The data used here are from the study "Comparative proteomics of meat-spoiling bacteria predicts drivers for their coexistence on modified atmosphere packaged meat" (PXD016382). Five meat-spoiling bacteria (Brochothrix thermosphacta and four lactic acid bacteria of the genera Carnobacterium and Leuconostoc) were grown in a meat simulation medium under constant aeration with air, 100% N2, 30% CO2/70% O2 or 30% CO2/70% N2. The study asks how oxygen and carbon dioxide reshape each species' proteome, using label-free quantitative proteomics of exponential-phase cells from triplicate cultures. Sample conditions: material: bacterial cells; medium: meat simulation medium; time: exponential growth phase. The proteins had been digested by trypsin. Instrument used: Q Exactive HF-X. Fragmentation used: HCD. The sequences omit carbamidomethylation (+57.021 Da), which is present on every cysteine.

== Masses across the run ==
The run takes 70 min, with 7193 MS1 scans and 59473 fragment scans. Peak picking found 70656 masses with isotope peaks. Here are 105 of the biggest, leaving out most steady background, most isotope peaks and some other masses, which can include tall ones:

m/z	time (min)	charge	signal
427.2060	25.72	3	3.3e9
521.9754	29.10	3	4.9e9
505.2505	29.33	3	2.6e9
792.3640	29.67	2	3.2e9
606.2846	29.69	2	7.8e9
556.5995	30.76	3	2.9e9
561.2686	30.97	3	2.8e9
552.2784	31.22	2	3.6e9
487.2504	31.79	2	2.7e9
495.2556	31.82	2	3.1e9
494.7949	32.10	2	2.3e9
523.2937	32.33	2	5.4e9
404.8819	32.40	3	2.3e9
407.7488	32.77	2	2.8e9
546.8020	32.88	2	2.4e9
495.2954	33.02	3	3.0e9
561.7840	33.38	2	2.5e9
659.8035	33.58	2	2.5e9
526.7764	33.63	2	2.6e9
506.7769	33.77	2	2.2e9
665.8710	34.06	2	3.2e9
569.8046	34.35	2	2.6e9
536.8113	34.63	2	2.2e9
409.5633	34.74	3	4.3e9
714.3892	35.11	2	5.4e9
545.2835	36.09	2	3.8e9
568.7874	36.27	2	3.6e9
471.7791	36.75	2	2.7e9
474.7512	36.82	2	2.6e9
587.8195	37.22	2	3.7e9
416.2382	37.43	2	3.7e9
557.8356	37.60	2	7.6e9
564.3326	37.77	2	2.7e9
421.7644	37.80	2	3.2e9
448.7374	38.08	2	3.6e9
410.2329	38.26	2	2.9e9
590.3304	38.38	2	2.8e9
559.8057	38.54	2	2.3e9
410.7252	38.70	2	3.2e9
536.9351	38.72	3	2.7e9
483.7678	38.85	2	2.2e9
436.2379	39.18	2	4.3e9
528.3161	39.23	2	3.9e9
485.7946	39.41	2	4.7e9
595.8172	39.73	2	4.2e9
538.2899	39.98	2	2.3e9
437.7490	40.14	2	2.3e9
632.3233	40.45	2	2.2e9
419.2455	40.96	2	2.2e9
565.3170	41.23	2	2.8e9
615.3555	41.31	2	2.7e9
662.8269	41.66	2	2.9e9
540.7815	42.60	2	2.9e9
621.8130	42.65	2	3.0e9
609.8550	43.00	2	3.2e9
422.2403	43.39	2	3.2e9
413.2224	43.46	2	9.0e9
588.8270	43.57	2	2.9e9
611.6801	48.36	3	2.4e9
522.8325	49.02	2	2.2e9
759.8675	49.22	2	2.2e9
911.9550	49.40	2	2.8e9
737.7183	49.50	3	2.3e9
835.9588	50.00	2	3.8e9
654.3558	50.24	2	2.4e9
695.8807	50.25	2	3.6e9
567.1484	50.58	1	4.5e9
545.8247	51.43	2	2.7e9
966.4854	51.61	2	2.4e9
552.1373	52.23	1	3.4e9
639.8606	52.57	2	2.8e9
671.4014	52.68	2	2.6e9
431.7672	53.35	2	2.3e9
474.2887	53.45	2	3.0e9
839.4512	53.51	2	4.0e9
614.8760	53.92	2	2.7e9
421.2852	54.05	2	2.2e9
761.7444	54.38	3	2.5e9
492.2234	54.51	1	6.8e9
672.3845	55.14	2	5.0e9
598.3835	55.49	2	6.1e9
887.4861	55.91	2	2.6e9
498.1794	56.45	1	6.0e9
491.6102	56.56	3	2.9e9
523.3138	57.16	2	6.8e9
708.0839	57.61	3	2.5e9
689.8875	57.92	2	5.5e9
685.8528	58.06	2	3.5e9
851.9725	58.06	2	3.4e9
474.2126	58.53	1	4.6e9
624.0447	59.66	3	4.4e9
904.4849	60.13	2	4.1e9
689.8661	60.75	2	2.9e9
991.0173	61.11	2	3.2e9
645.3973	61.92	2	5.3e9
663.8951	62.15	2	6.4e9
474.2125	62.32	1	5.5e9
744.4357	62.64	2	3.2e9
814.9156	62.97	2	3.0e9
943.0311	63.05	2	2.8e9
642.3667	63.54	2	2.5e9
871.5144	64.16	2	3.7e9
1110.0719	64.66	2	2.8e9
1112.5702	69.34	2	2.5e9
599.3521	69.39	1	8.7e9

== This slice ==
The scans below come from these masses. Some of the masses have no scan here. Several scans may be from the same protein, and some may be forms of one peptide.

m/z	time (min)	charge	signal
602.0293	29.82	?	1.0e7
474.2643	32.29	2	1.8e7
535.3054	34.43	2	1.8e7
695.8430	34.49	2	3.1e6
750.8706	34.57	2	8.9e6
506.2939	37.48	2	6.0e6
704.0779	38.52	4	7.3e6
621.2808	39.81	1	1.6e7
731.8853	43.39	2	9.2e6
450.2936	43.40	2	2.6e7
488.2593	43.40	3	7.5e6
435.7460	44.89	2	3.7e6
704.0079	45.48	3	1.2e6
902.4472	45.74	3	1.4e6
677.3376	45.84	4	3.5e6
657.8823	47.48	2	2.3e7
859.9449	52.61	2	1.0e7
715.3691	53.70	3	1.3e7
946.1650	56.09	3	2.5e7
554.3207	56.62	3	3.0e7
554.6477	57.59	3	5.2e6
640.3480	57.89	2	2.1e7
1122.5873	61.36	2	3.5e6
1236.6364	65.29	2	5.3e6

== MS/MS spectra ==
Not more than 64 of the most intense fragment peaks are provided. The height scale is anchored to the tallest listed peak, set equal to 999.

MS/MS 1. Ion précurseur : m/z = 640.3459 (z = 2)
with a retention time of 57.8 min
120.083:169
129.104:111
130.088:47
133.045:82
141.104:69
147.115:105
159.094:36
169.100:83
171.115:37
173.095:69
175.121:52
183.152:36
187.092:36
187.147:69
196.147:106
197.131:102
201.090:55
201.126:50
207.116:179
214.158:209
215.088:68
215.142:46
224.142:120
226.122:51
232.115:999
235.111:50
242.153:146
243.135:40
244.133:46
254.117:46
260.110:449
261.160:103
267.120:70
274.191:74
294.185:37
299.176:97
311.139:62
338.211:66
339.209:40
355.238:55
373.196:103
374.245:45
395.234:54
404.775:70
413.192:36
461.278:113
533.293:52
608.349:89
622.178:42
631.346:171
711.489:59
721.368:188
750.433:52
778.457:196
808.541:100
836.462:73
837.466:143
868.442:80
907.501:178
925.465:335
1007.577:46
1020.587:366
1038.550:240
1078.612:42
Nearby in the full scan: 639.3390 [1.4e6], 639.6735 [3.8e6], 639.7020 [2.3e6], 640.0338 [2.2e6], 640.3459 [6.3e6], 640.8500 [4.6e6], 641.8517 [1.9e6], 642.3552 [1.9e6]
First choice: CVLEGLFSLNK
Confidence in the match: 0.99
Protein: DNA repair protein RecN (recN, A0A7Z8G4F2)
Assigned peaks: a2 = 232.115, b2 = 260.110, y9 = 1020.587, y7 = 778.457, int(FS-28) = 207.116, y8 = 907.501, parent-18(2+) = 631.346, immonium F = 120.083, y4 = 461.278, y1-18 = 129.104, y1 = 147.115, y2 = 261.160, b3 = 373.196, y5 = 608.349, a1 = 133.045, int(FS) = 235.111, int(SL) = 201.126, y1-17 = 130.088, y2-17 = 244.133, int(LE-28) = 215.142, y3 = 374.245, int(LE) = 243.135, int(GL) = 171.115

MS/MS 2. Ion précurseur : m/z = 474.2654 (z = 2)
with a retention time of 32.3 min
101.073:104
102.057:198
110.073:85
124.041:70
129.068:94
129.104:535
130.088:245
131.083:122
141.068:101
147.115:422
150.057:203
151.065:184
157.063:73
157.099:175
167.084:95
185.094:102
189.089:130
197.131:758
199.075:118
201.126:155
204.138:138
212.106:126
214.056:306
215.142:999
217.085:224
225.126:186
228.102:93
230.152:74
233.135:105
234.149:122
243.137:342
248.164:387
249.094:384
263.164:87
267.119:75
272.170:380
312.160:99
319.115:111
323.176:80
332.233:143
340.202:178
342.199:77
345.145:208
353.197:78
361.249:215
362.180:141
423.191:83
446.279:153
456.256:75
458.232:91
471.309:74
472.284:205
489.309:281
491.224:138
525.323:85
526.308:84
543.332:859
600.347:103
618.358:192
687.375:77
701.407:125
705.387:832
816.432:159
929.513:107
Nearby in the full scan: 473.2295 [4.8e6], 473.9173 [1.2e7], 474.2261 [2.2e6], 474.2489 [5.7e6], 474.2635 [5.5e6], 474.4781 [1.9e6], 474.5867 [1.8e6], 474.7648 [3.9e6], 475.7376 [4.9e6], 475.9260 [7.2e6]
First choice: ELSEQLTK
Confidence in the match: 0.90
Protein: DNA repair protein RecN (recN, A0A7Z8G4F2)
Assigned peaks: a2 = 215.142, y6 = 705.387, y1-18 = 129.104, y1 = 147.115, y2 = 248.164, b2 = 243.137, y4 = 489.309, y1-17 = 130.088, y3 = 361.249, int(SEQ) = 345.145, y4-17 = 472.284, a1 = 102.057, y5 = 618.358, b2-18 = 225.126, immonium Q = 101.073, y5-18 = 600.347, b3-18 = 312.160, int(LSEQ) = 458.232, y6(2+) = 353.197, y6-18 = 687.375, y2-18 = 230.152
Further peaks fit a co-eluting peptide: TM(+15.99)IELDGTPNKGK/3 at m/z 473.92, with y2 = 204.138, b2 = 249.094, y3 = 332.233, b3 = 362.180, y4 = 446.279, b4 = 491.224, y5 = 543.332, y7 = 701.407, y8 = 816.432, y9 = 929.513

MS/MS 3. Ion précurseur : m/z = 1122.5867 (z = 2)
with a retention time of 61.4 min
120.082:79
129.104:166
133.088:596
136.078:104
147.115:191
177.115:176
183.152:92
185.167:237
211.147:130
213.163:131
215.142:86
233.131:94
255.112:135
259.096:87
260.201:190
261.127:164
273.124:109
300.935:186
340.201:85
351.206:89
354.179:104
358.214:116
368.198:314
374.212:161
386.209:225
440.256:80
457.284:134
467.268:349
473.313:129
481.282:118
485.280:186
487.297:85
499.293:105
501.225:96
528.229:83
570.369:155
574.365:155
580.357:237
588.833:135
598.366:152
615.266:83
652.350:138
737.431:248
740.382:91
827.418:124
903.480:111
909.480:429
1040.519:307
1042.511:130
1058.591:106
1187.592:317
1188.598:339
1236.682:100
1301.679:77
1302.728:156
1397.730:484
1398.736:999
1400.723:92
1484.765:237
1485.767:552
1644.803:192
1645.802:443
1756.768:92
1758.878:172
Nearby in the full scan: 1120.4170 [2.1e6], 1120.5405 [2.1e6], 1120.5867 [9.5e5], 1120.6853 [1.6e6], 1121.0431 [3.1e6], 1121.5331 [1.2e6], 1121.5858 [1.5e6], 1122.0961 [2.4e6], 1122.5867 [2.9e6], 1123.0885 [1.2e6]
First choice: VLGGGTLCSPIFMGDYTNVLK picked at isotope +2
Confidence in the match: 0.99
Protein: a variant or close relative of Alpha/beta fold hydrolase (MX635_08340, A0AAW8RBY9)
Assigned peaks: y12 isotope = 1398.736, y13 isotope = 1485.767, y12 = 1397.730, y14 isotope = 1645.802, y8 = 909.480, b6-18 = 467.268, y10 isotope = 1188.598, y10 = 1187.592, y9 = 1040.519, y6 = 737.431, y13 = 1484.765, a2 = 185.167, b7-18 = 580.357, y14 = 1644.803, y1 = 147.115, y2 = 260.201, b6 = 485.280, y1-18 = 129.104, a7 = 570.369, y5 = 574.365, b7 = 598.366, a6 = 457.284, b2 = 213.163, y4 = 473.313, b9-18 = 827.418, int(GGGT) = 273.124, immonium Y = 136.078, b8-18 = 740.382, immonium F = 120.082

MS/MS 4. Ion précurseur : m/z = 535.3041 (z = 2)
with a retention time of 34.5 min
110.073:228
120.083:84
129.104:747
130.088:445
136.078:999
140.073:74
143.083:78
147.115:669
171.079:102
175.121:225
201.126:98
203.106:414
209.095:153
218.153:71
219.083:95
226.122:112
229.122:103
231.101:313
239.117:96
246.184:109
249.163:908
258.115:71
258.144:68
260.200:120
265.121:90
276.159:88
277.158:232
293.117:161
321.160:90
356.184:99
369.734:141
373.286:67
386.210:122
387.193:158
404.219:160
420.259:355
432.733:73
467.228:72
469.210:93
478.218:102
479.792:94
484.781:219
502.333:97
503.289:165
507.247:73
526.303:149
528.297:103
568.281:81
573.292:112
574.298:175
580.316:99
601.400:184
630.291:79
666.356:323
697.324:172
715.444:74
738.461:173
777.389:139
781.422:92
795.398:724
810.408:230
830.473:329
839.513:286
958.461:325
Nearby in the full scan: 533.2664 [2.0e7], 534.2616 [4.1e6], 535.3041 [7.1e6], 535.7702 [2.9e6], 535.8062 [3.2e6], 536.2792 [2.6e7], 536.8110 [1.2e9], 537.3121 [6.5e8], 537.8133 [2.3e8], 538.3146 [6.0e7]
First choice: TETHVELLK
Confidence in the match: 0.99
Protein: DNA repair protein RecN (recN, A0A7Z8G4F2)
Assigned peaks: y1-18 = 129.104, y1 = 147.115, y1-17 = 130.088, a2 = 203.106, y7(2+) = 420.259, b2 = 231.101, y7 = 839.513, b7 = 810.408, immonium H = 110.073, y8(2+) = 484.781, y5 = 601.400, y6 = 738.461, b6 = 697.324, parent-18(2+) = 526.303, y6(2+) = 369.734, y2 = 260.200, y4 = 502.333, b4 = 469.210, b5 = 568.281, int(ETHV) = 467.228, y3 = 373.286

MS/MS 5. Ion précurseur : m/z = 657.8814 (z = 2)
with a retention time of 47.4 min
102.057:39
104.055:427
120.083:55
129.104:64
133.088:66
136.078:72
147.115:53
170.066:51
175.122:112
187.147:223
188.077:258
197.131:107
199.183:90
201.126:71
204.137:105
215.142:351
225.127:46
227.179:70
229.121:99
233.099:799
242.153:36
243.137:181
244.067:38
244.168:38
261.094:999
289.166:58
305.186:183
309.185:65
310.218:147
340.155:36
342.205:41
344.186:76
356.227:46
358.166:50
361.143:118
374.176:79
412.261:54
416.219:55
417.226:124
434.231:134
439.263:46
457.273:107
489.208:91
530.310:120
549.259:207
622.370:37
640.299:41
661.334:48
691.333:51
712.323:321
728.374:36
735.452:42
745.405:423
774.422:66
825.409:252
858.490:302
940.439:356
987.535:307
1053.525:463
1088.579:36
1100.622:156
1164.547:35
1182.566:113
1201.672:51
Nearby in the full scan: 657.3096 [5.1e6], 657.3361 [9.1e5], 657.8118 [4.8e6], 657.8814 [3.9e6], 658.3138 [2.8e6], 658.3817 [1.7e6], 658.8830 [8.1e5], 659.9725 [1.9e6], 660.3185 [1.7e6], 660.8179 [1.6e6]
First choice: ITIELSQIQNR
Confidence in the match: 0.99
Protein: DNA repair protein RecN (recN, A0A7Z8G4F2)
Assigned peaks: y6 = 745.405, b2 = 215.142, y8 = 987.535, y7 = 858.490, a2 = 187.147, y9 = 1100.622, b3-18 = 310.218, y3 = 417.226, y4 = 530.310, y1 = 175.122, b2-18 = 197.131, b4 = 457.273, int(TIE) = 344.186, y2 = 289.166, y10 = 1201.672, b4-18 = 439.263, immonium E = 102.057, y6-17 = 728.374
Further peaks fit a co-eluting peptide: MELDLYDETGK/2 at m/z 657.31, with y1 = 147.115, y2 = 204.137, b2 = 261.094, y3 = 305.186, b3 = 374.176, y4 = 434.231, b4 = 489.208, y5 = 549.259, y6 = 712.323, y7 = 825.409, y8 = 940.439, y9 = 1053.525, y10 = 1182.566

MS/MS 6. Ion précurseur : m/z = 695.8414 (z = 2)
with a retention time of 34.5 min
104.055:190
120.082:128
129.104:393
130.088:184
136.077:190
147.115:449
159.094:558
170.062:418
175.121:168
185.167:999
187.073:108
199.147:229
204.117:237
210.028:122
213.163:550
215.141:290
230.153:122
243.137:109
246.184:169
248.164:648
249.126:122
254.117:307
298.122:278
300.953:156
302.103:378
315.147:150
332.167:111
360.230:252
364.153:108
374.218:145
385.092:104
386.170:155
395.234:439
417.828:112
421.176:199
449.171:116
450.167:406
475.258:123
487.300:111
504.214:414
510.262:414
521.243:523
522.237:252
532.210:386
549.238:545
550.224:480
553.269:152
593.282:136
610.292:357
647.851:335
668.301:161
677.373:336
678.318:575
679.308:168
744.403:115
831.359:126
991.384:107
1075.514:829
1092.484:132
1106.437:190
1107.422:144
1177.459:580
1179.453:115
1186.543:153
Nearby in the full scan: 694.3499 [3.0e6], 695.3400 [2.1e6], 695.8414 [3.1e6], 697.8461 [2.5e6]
First choice: WQN(+0.98)SEQELAQR picked at isotope +1
Confidence in the match: 0.70
Competing matches: anything else, probability 0.30
Protein: DNA repair protein RecN (recN, A0A7Z8G4F2), if the peptide is right
Assigned peaks: y9 = 1075.514, immonium W = 159.094, b2-17 = 298.122, y1 = 175.121, y10-17 = 1186.543, b2 = 315.147, y3 = 374.218, y10-18(2+) = 593.282, y6 = 744.403, y4 = 487.300

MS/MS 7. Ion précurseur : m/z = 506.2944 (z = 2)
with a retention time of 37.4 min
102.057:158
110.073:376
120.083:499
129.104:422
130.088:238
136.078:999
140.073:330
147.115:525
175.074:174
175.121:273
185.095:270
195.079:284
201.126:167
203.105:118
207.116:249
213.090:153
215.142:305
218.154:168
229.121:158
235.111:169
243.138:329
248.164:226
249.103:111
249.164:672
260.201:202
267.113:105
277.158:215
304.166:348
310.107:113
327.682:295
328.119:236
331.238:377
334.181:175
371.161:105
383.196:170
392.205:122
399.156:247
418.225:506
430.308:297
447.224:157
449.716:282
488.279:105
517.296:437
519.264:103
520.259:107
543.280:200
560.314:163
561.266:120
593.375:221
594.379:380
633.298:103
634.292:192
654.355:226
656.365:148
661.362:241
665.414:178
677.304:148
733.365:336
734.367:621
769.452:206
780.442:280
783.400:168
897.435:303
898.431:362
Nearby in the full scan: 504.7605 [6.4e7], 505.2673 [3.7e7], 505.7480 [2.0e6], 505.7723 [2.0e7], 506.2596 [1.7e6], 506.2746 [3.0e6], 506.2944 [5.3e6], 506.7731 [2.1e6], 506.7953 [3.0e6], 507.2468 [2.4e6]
First choice: LELIHQMK
Confidence in the match: 0.90
Protein: DNA repair protein RecN (recN, A0A7Z8G4F2)
Assigned peaks: y1 = 147.115, y1-18 = 129.104, immonium H = 110.073, b2 = 243.138, a2 = 215.142, y1-17 = 130.088, y6 = 769.452, y4 = 543.280, immonium E = 102.057, y5 = 656.365

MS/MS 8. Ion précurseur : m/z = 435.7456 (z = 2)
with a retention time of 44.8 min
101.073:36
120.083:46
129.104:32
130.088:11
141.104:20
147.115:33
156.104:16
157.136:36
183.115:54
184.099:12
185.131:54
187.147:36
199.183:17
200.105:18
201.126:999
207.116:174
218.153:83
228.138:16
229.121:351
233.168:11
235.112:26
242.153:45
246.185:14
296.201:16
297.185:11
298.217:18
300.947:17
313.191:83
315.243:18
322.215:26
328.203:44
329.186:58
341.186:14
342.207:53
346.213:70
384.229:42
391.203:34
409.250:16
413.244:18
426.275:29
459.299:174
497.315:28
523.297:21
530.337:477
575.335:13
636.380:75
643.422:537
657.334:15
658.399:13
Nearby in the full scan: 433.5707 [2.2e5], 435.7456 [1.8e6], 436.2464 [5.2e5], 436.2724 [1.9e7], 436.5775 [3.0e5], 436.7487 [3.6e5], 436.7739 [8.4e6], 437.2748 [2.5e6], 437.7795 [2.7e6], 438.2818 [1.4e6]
First choice: SFLNYVK
Confidence in the match: 0.90
Protein: Alpha/beta fold hydrolase (MX635_08340, A0AAW8RBY9)
Assigned peaks: a2 = 207.116, y5 = 636.380, immonium F = 120.083, y1 = 147.115, y1-18 = 129.104, b2 = 235.112, y4 = 523.297, y3 = 409.250, y2 = 246.185, y1-17 = 130.088
Further peaks fit a co-eluting peptide: DLLALQAK/2 at m/z 436.27, with y2 = 218.153, b2 = 229.121, b3 = 342.207, y3 = 346.213, b4 = 413.244, y4 = 459.299, y5 = 530.337, y6 = 643.422

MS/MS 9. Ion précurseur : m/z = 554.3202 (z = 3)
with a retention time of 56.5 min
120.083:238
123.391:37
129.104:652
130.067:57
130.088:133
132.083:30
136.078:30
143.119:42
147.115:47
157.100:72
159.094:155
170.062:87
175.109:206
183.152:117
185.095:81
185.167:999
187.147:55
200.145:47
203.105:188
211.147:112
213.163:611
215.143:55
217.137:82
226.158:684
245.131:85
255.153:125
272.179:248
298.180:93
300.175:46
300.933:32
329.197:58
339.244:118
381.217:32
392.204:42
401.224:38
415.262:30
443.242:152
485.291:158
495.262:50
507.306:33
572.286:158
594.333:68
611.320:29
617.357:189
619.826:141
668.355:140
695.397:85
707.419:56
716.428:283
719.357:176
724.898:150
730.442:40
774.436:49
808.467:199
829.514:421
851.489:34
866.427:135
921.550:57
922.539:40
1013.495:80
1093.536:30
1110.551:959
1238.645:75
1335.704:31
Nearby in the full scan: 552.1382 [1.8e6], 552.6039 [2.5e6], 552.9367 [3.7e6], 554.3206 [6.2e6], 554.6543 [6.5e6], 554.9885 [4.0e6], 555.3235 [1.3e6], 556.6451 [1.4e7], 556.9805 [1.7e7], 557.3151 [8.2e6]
First choice: IVLPKPFFFENGPR
Confidence in the match: 0.99
Protein: Alpha/beta fold hydrolase (MX635_08340, A0AAW8RBY9)
Assigned peaks: a2 = 185.167, y9 = 1110.551, int(PK) = 226.158, b2 = 213.163, immonium F = 120.083, y6 = 719.357, y5 = 572.286, y4 = 443.242, y12(2+) = 724.898, y10(2+) = 619.826, y11(2+) = 668.355, y7 = 866.427, int(LPK) = 339.244, int(LP-28) = 183.152, int(LP) = 211.147, b12(2+) = 695.397, int(PF) = 245.131, int(PF-28) = 217.137, y8 = 1013.495, y10 = 1238.645, y3 = 329.197, y13(2+) = 774.436, int(PFF) = 392.204, y11 = 1335.704

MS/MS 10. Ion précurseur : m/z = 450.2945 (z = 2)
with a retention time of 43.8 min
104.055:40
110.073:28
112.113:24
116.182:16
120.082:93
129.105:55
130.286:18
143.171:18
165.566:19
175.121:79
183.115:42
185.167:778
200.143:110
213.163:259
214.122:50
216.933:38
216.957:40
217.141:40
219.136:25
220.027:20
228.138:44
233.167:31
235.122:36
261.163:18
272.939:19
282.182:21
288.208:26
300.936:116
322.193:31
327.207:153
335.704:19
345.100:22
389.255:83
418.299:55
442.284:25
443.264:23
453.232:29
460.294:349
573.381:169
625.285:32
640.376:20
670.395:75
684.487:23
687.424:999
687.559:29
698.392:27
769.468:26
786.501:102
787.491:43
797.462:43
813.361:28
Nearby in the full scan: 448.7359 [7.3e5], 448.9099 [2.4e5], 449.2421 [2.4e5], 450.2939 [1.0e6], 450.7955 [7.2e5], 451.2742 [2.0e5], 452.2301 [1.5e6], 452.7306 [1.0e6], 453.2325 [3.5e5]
First choice: LVNIATLR
Confidence in the match: 0.99
Protein: DNA repair protein RecN (recN, A0A7Z8G4F2)
Assigned peaks: y6 = 687.424, a2 = 185.167, y4 = 460.294, b2 = 213.163, y5 = 573.381, b3 = 327.207, int(NI-28) = 200.143, y7 = 786.501, y3 = 389.255, y1 = 175.121, y6-17 = 670.395, int(VN) = 214.122, int(NI) = 228.138, y7-17 = 769.468, y2 = 288.208, y4-18 = 442.284, y4-17 = 443.264, y6-17(2+) = 335.704

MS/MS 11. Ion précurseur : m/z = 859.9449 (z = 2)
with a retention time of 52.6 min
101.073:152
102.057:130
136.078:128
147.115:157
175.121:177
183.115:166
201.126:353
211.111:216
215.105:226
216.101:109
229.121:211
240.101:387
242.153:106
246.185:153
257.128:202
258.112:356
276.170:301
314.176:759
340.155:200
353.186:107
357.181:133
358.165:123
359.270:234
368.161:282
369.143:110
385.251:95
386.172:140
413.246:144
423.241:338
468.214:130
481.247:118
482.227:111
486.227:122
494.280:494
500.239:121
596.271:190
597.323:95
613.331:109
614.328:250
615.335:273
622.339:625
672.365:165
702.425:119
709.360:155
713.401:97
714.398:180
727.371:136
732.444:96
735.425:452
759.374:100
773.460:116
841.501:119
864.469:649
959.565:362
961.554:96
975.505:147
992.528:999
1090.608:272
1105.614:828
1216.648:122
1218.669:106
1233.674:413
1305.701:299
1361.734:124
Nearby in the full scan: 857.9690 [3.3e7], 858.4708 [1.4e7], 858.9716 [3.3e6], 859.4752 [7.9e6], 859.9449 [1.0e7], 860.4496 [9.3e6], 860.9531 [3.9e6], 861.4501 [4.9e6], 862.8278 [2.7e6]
First choice: EVEQQLQEIQAFTR
Confidence in the match: 0.90
Protein: a variant or close relative of Alpha/beta fold hydrolase (MX635_08340, A0AAW8RBY9)
Assigned peaks: y8 = 992.528, y9 = 1105.614, y7 = 864.469, y5 = 622.339, y4 = 494.280, y6 = 735.425, y10 = 1233.674, int(EQ-18) = 240.101, int(EQ) = 258.112, a2 = 201.126, y3 = 423.241, y2 = 276.170, int(EQQ-18) = 368.161, b2-18 = 211.111, b2 = 229.121, int(QQ) = 257.128, b3-18 = 340.155, b5-18 = 596.271, y1 = 175.121, y11-18(2+) = 672.365, b6-18 = 709.360, immonium Q = 101.073, y8-17 = 975.505, int(EQQ) = 386.172, b6 = 727.371, int(VEQ) = 357.181, a1 = 102.057, b4-18 = 468.214, y11 = 1361.734, b3 = 358.165, b4 = 486.227, y10-17 = 1216.648, int(QL) = 242.153

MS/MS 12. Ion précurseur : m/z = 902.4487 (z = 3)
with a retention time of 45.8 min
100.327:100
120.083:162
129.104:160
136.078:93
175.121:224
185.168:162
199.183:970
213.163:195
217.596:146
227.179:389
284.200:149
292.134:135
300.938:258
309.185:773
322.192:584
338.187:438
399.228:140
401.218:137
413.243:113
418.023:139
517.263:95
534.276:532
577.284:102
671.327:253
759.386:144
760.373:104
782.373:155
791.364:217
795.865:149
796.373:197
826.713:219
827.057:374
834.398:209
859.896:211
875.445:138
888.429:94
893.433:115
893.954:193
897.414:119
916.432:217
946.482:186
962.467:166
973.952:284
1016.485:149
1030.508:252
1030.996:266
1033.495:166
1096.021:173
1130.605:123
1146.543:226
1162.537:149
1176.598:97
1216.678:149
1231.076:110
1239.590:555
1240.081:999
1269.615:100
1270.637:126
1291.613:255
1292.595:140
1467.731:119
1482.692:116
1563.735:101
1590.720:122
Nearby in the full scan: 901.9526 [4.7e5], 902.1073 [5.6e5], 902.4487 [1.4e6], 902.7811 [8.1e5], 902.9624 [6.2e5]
First choice: LIGETMIDIHGQNEHQELMNPER picked at isotope +1
Confidence in the match: 0.99
Protein: DNA repair protein RecN (recN, A0A7Z8G4F2)
Assigned peaks: y21(2+) isotope = 1240.081, a2 = 199.183, y21(2+) = 1239.590, b2 = 227.179, y16(2+) = 973.952, y17(2+) = 1030.508, y19(2+) = 1146.543, y1 = 175.121, y21(3+) = 826.713, y13(2+) = 791.364, y15(2+) = 916.432, y14(2+) = 859.896, y18(2+) = 1096.021, y8 = 1016.485, b3 = 284.200, y6 = 759.386, y3 = 401.218, b4 = 413.243, y21-17(2+) = 1231.076, y9(2+) = 577.284, y13-18 = 1563.735, y7 = 888.429

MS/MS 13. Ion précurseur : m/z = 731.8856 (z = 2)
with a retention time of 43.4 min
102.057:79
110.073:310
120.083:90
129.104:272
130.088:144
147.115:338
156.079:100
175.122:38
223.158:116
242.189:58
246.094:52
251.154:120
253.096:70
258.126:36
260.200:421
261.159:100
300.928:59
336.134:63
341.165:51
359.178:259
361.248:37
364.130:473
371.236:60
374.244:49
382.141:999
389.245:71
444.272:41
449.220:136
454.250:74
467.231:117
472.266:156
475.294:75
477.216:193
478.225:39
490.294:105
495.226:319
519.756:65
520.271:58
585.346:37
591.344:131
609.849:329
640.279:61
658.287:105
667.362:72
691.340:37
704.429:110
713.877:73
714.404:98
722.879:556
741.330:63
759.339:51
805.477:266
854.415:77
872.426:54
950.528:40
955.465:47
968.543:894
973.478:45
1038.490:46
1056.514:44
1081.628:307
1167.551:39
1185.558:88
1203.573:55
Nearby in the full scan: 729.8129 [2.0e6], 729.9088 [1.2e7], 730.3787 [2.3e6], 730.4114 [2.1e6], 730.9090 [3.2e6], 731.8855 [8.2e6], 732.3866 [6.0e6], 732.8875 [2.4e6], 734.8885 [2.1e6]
First choice: EDHIYTLTTELK
Confidence in the match: 0.99
Protein: DNA repair protein RecN (recN, A0A7Z8G4F2)
Assigned peaks: b3 = 382.141, y8 = 968.543, parent-18(2+) = 722.879, b3-18 = 364.130, y2 = 260.200, y1 = 147.115, y10(2+) = 609.849, b4 = 495.226, immonium H = 110.073, y9 = 1081.628, y1-18 = 129.104, y7 = 805.477, b4-18 = 477.216, y1-17 = 130.088, y5 = 591.344, int(HI) = 251.154, a4 = 467.231, int(HI-28) = 223.158, y6 = 704.429, y4 = 490.294, b5 = 658.287, b10-18 = 1185.558, a1 = 102.057, b7-18 = 854.415, y11(2+) = 667.362, y3 = 389.245, int(DH) = 253.096, b6-18 = 741.330, b5-18 = 640.279, y3-18 = 371.236, y2-18 = 242.189, b10 = 1203.573, b7 = 872.426, b6 = 759.339, b8-18 = 955.465, b8 = 973.478, b9-18 = 1056.514, y8-18 = 950.528

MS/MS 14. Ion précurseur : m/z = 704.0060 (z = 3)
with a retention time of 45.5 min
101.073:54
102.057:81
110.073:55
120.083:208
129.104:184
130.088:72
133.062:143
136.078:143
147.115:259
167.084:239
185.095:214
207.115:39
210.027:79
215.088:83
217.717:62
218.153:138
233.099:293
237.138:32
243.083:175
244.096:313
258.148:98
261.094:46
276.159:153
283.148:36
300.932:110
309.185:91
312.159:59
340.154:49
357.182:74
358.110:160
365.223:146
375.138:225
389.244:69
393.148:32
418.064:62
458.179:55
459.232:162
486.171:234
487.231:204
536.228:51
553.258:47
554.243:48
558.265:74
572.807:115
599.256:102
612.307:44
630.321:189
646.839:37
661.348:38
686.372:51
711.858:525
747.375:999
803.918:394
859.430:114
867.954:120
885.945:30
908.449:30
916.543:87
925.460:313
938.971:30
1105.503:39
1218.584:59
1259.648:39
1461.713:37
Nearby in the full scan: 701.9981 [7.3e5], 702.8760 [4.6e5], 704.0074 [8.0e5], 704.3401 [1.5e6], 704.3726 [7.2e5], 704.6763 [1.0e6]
First choice: EMDQLAYDENRLNEIEK
Confidence in the match: 0.99
Protein: DNA repair protein RecN (recN, A0A7Z8G4F2)
Assigned peaks: y12(2+) = 747.375, y11(2+) = 711.858, y13(2+) = 803.918, y15(2+) = 925.460, int(DQ) = 244.096, a2 = 233.099, y1 = 147.115, b4-18 = 486.171, int(MDQ) = 375.138, y10(2+) = 630.321, y1-18 = 129.104, b2-18 = 243.083, b3-18 = 358.110, y2 = 276.159, immonium Y = 136.078, y14(2+) = 867.954, y9(2+) = 572.807, y14-17(2+) = 859.430, b5-18 = 599.256, y2-18 = 258.148, a1 = 102.057, int(DQL) = 357.182, y1-17 = 130.088, y3 = 389.244, immonium Q = 101.073, b2 = 261.094, y10 = 1259.648

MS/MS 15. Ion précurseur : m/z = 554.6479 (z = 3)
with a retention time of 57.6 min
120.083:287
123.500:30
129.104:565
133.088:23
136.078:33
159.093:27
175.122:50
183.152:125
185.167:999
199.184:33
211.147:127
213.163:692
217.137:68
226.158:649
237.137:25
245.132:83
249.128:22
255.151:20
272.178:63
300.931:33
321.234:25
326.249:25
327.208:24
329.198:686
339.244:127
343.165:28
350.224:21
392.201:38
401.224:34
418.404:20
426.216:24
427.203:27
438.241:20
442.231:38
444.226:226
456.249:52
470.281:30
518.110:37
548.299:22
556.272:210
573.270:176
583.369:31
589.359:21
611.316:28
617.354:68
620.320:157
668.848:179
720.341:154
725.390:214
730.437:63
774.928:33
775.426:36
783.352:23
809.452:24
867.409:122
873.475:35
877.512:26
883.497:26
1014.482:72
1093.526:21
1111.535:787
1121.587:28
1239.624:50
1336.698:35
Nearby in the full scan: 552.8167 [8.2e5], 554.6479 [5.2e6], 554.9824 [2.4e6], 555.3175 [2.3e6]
Relative to scan 9, the neutral mass is about 0.98 Da heavier. Recurring here: that scan's b2 and y3. Moved by the same mass: that scan's y4 to 444.226, y5 to 573.270, y6 to 720.341, y7 to 867.409, y8 to 1014.482.
First choice: IVLPKPFFFEN(+0.98)GPR
Confidence in the match: 0.99
Protein: Alpha/beta fold hydrolase (MX635_08340, A0AAW8RBY9)
Assigned peaks: a2 = 185.167, y9 = 1111.535, b2 = 213.163, y3 = 329.198, int(PK) = 226.158, immonium F = 120.083, y4 = 444.226, y12(2+) = 725.390, y9(2+) = 556.272, y11(2+) = 668.848, y5 = 573.270, y10(2+) = 620.320, y6 = 720.341, int(LP) = 211.147, int(LPK) = 339.244, int(LP-28) = 183.152, y7 = 867.409, int(PF) = 245.132, y8 = 1014.482, int(PF-28) = 217.137, int(PKPFF) = 617.354, y2 = 272.178, y1 = 175.122, y10 = 1239.624, int(PFF) = 392.201, y13(2+) isotope = 775.426, y11 = 1336.698, y13(2+) = 774.928, int(PKPF) = 470.281, y10-18(2+) = 611.316, y4-17 = 427.203, b3 = 326.249, y4-18 = 426.216, y9-18 = 1093.526, y2-17 = 255.151

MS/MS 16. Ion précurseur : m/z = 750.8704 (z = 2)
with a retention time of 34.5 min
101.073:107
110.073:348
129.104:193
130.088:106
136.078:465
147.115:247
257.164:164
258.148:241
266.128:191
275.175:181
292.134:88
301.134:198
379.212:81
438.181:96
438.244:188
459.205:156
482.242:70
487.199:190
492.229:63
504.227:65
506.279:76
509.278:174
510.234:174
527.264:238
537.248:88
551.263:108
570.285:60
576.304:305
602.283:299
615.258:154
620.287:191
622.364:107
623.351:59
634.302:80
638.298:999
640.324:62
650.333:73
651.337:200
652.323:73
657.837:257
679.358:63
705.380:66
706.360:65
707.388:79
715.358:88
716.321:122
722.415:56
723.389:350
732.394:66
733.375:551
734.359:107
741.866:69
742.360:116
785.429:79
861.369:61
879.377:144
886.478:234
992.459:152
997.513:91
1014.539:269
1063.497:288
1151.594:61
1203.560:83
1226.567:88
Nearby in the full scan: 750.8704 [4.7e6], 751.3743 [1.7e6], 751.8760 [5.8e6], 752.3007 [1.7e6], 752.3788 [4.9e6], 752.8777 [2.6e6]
First choice: ADYHQTYLAYQK
Confidence in the match: 0.99
Protein: DNA repair protein RecN (recN, A0A7Z8G4F2)
Assigned peaks: immonium Y = 136.078, immonium H = 110.073, y9(2+) = 576.304, b9 = 1063.497, y8 = 1014.539, y10(2+) = 657.837, y1 = 147.115, y2-17 = 258.148, y7 = 886.478, int(YH) = 301.134, y1-18 = 129.104, int(HQ) = 266.128, b4 = 487.199, y3 = 438.244, y2 = 275.175, y4 = 509.278, y2-18 = 257.164, a4 = 459.205, b5 = 615.258, b8 = 992.459, b7 = 879.377, parent-17(2+) = 742.360, immonium Q = 101.073, y5 = 622.364, y1-17 = 130.088, y8-17 = 997.513, b10 = 1226.567, int(YQ) = 292.134, y6 = 785.429, parent-18(2+) = 741.866, b7-18 = 861.369, y9 = 1151.594

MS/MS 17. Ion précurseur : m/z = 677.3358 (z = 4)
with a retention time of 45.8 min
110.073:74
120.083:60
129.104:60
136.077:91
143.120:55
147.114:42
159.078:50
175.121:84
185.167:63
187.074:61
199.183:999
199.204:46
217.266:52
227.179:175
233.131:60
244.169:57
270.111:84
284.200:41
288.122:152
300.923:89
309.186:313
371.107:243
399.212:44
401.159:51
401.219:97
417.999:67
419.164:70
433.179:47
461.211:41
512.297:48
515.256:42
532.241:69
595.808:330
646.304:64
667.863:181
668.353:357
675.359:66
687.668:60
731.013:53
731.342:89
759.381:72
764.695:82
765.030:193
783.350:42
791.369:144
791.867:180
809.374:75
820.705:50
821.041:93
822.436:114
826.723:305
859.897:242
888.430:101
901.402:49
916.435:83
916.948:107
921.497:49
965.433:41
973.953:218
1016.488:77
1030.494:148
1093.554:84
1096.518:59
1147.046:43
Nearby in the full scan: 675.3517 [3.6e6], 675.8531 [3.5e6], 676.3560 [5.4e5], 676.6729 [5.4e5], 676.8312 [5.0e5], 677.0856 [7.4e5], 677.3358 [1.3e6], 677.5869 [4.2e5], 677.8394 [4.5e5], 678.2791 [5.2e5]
First choice: LIGETMIDIHGQNEHQELMNPER picked at isotope +2
Confidence in the match: 0.99
Protein: DNA repair protein RecN (recN, A0A7Z8G4F2)
Assigned peaks: a2 = 199.183, y21(3+) = 826.723, y14(2+) = 859.897, y16(2+) = 973.953, y19(3+) isotope = 765.030, y13(2+) isotope = 791.867, b2 = 227.179, int(GET) = 288.122, y17(2+) = 1030.494, y13(2+) = 791.369, y7 = 888.430, y3 = 401.219, y18(3+) isotope = 731.342, int(GET-18) = 270.111, y1 = 175.121, y15(2+) = 916.435, y19(3+) = 764.695, y8 = 1016.488, immonium H = 110.073, y6 = 759.381, int(GETM) = 419.164, y5 = 646.304, int(GE) = 187.074, y18(3+) = 731.013, int(GE-28) = 159.078, y4 = 515.256, int(TMID) = 461.211, y16-17(2+) = 965.433, b3 = 284.200

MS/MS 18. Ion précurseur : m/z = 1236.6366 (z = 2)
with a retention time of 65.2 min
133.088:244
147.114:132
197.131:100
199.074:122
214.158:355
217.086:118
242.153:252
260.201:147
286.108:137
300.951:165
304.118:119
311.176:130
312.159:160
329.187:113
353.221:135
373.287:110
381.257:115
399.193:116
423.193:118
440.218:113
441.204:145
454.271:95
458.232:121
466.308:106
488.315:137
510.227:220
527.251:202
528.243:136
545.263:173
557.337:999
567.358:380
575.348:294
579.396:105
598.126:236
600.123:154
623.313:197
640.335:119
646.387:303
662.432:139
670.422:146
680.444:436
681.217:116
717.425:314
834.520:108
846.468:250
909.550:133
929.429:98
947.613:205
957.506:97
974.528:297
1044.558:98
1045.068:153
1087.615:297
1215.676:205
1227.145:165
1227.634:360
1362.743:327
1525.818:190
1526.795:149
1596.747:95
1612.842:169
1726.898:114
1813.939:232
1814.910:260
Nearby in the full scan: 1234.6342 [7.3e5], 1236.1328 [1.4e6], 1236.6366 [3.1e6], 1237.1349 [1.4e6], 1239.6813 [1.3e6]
First choice: QISESISNSYFQLQEAASDILK picked at isotope +1
Confidence in the match: 0.99
Protein: DNA repair protein RecN (recN, A0A7Z8G4F2)
Assigned peaks: y5-18 = 557.337, parent-17(2+) = 1227.634, a2 = 214.158, y12 = 1362.743, y7 = 717.425, y6 = 646.387, y10 = 1087.615, y9 = 974.528, y5 = 575.348, b2 = 242.153, y8 = 846.468, y16 = 1813.939, y11 = 1215.676, b5-18 = 527.251, y13 = 1525.818, b5 = 545.263, y14 = 1612.842, b3-17 = 312.159, y2 = 260.201, b4-17 = 441.204, y4 = 488.315, int(SES-18) = 286.108, b5-17 = 528.243, y1 = 147.114, b3-18 = 311.176, int(SE-18) = 199.074, b4 = 458.232, b6-18 = 640.335, int(SES) = 304.118, int(SE) = 217.086, y15 = 1726.898, b3 = 329.187, b4-18 = 440.218, y3 = 373.287, b9-17 = 929.429, y9-17 = 957.506

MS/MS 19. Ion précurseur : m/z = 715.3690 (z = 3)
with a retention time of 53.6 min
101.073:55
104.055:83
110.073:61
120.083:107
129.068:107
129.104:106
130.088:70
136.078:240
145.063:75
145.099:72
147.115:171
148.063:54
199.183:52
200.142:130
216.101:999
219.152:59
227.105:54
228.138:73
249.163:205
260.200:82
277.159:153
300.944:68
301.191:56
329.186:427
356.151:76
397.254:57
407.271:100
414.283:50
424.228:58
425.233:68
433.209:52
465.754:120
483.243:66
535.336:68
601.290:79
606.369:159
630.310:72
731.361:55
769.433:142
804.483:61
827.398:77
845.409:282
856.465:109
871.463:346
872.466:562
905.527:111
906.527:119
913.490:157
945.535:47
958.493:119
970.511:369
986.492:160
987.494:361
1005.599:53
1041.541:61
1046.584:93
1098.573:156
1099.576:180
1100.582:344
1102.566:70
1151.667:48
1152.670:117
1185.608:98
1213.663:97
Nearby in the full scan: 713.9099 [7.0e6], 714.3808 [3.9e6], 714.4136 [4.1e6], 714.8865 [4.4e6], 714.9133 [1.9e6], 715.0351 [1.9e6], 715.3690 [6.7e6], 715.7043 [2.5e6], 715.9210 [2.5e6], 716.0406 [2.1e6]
First choice: MTLHFTNISGAGGSYAQFIK picked at isotope +1
Confidence in the match: 0.90
Assigned peaks: y9 = 970.511, b7 = 845.409, immonium Y = 136.078, y1 = 147.115, y5 = 606.369, y8 = 913.490, y11 = 1098.573, y6 = 769.433, b8 = 958.493, y7 = 856.465, immonium F = 120.083, y1-18 = 129.104, y3 = 407.271, y12 = 1185.608, immonium M = 104.055, y2 = 260.200, b7-18 = 827.398, b5 = 630.310, y1-17 = 130.088, y4 = 535.336, b4 = 483.243, y10 = 1041.541, immonium H = 110.073, immonium Q = 101.073, b6 = 731.361
Further peaks fit a co-eluting peptide: TNIIDPLLDEER/2 at m/z 714.38, with b2 = 216.101, b3 = 329.186, y3 = 433.209, y7 = 871.463, y8 = 986.492, y9 = 1099.576

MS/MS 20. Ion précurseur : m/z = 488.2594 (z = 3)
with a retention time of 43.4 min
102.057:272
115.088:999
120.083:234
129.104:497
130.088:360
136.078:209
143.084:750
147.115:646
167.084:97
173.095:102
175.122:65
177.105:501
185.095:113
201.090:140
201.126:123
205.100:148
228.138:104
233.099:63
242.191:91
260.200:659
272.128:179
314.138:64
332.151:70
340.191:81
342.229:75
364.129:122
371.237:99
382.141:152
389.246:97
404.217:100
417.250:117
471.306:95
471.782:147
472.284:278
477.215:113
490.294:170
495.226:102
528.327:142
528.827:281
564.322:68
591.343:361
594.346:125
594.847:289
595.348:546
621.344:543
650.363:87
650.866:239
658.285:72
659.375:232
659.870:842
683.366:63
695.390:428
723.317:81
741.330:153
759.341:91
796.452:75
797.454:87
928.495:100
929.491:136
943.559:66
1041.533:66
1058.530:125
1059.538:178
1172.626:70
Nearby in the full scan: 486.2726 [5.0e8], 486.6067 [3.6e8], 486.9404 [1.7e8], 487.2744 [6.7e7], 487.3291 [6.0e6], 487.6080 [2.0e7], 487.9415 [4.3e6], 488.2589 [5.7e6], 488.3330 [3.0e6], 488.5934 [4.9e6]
Same neutral mass as scan 13, at another charge and at about the same time. The peaks in common include that scan's b3, b4, b6, y1, y2, y3, y4 and y5.
First choice: EDHIYTLTTELK
Confidence in the match: 0.99
Protein: DNA repair protein RecN (recN, A0A7Z8G4F2)
Assigned peaks: y2 = 260.200, y1 = 147.115, y1-18 = 129.104, y5 = 591.343, y1-17 = 130.088, y4-18 = 472.284, a1 = 102.057, immonium Y = 136.078, y4 = 490.294, b6-18 = 741.330, b3 = 382.141, b3-18 = 364.129, b4-18 = 477.215, b4 = 495.226, y3-18 = 371.237, y3 = 389.246, y2-18 = 242.191, b6 = 759.341, int(TTE) = 332.151, int(TTE-18) = 314.138

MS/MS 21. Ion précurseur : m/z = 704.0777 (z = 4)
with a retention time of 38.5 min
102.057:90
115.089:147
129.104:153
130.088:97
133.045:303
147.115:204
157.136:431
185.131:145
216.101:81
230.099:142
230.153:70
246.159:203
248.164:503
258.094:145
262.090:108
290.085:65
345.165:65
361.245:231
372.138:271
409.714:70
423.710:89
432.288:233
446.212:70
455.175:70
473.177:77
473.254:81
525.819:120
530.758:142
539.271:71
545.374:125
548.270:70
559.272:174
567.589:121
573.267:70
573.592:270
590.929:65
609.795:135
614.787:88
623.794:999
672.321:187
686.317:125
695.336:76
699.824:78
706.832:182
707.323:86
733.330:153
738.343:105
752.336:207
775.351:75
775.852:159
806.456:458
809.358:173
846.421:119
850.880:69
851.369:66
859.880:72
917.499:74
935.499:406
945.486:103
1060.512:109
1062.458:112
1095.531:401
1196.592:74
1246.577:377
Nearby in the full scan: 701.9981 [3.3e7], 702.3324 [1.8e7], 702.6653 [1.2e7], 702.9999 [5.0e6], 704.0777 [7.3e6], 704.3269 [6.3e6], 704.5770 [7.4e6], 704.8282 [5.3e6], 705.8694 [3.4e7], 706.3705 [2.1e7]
First choice: no confident match

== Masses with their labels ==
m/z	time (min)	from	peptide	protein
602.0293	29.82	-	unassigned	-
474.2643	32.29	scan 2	ELSEQLTK	recN
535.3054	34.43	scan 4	TETHVELLK	recN
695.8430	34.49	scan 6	WQN(+0.98)SEQELAQR picked at isotope +1 (uncertain)	recN, if the peptide is right
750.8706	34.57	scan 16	ADYHQTYLAYQK	recN
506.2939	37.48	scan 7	LELIHQMK	recN
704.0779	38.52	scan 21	unassigned	-
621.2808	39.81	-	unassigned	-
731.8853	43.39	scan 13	EDHIYTLTTELK	recN
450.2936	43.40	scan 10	LVNIATLR	recN
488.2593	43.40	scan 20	EDHIYTLTTELK	recN
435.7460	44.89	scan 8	SFLNYVK	Alpha/beta fold hydrolase (A0AAW8RBY9)
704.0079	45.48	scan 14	EMDQLAYDENRLNEIEK	recN
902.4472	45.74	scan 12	LIGETMIDIHGQNEHQELMNPER picked at isotope +1	recN
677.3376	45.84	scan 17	LIGETMIDIHGQNEHQELMNPER picked at isotope +2	recN
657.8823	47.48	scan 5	ITIELSQIQNR	recN
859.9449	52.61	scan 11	EVEQQLQEIQAFTR	a variant or close relative of Alpha/beta fold hydrolase (A0AAW8RBY9)
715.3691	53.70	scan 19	MTLHFTNISGAGGSYAQFIK picked at isotope +1	-
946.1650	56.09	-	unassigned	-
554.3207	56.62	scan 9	IVLPKPFFFENGPR	Alpha/beta fold hydrolase (A0AAW8RBY9)
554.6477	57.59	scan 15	IVLPKPFFFEN(+0.98)GPR	Alpha/beta fold hydrolase (A0AAW8RBY9)
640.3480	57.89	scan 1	CVLEGLFSLNK	recN
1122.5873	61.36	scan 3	VLGGGTLCSPIFMGDYTNVLK picked at isotope +2	a variant or close relative of Alpha/beta fold hydrolase (A0AAW8RBY9)
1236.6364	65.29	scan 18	QISESISNSYFQLQEAASDILK picked at isotope +1	recN

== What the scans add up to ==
- Scans 1, 2, 4, 5, 7, 10, 12, 13, 14, 16, 17, 18 and 20: 11 peptides of DNA repair protein RecN (recN, A0A7Z8G4F2). These scans cover residues 62-72, 112-142, 160-171, 267-305, 307-314, 331-361 and 519-527 of its 565 residues. Scan 6 may belong here too.
- Scans 3, 8, 9, 11 and 15: 4 peptides of Alpha/beta fold hydrolase (MX635_08340, A0AAW8RBY9) or of its close relatives.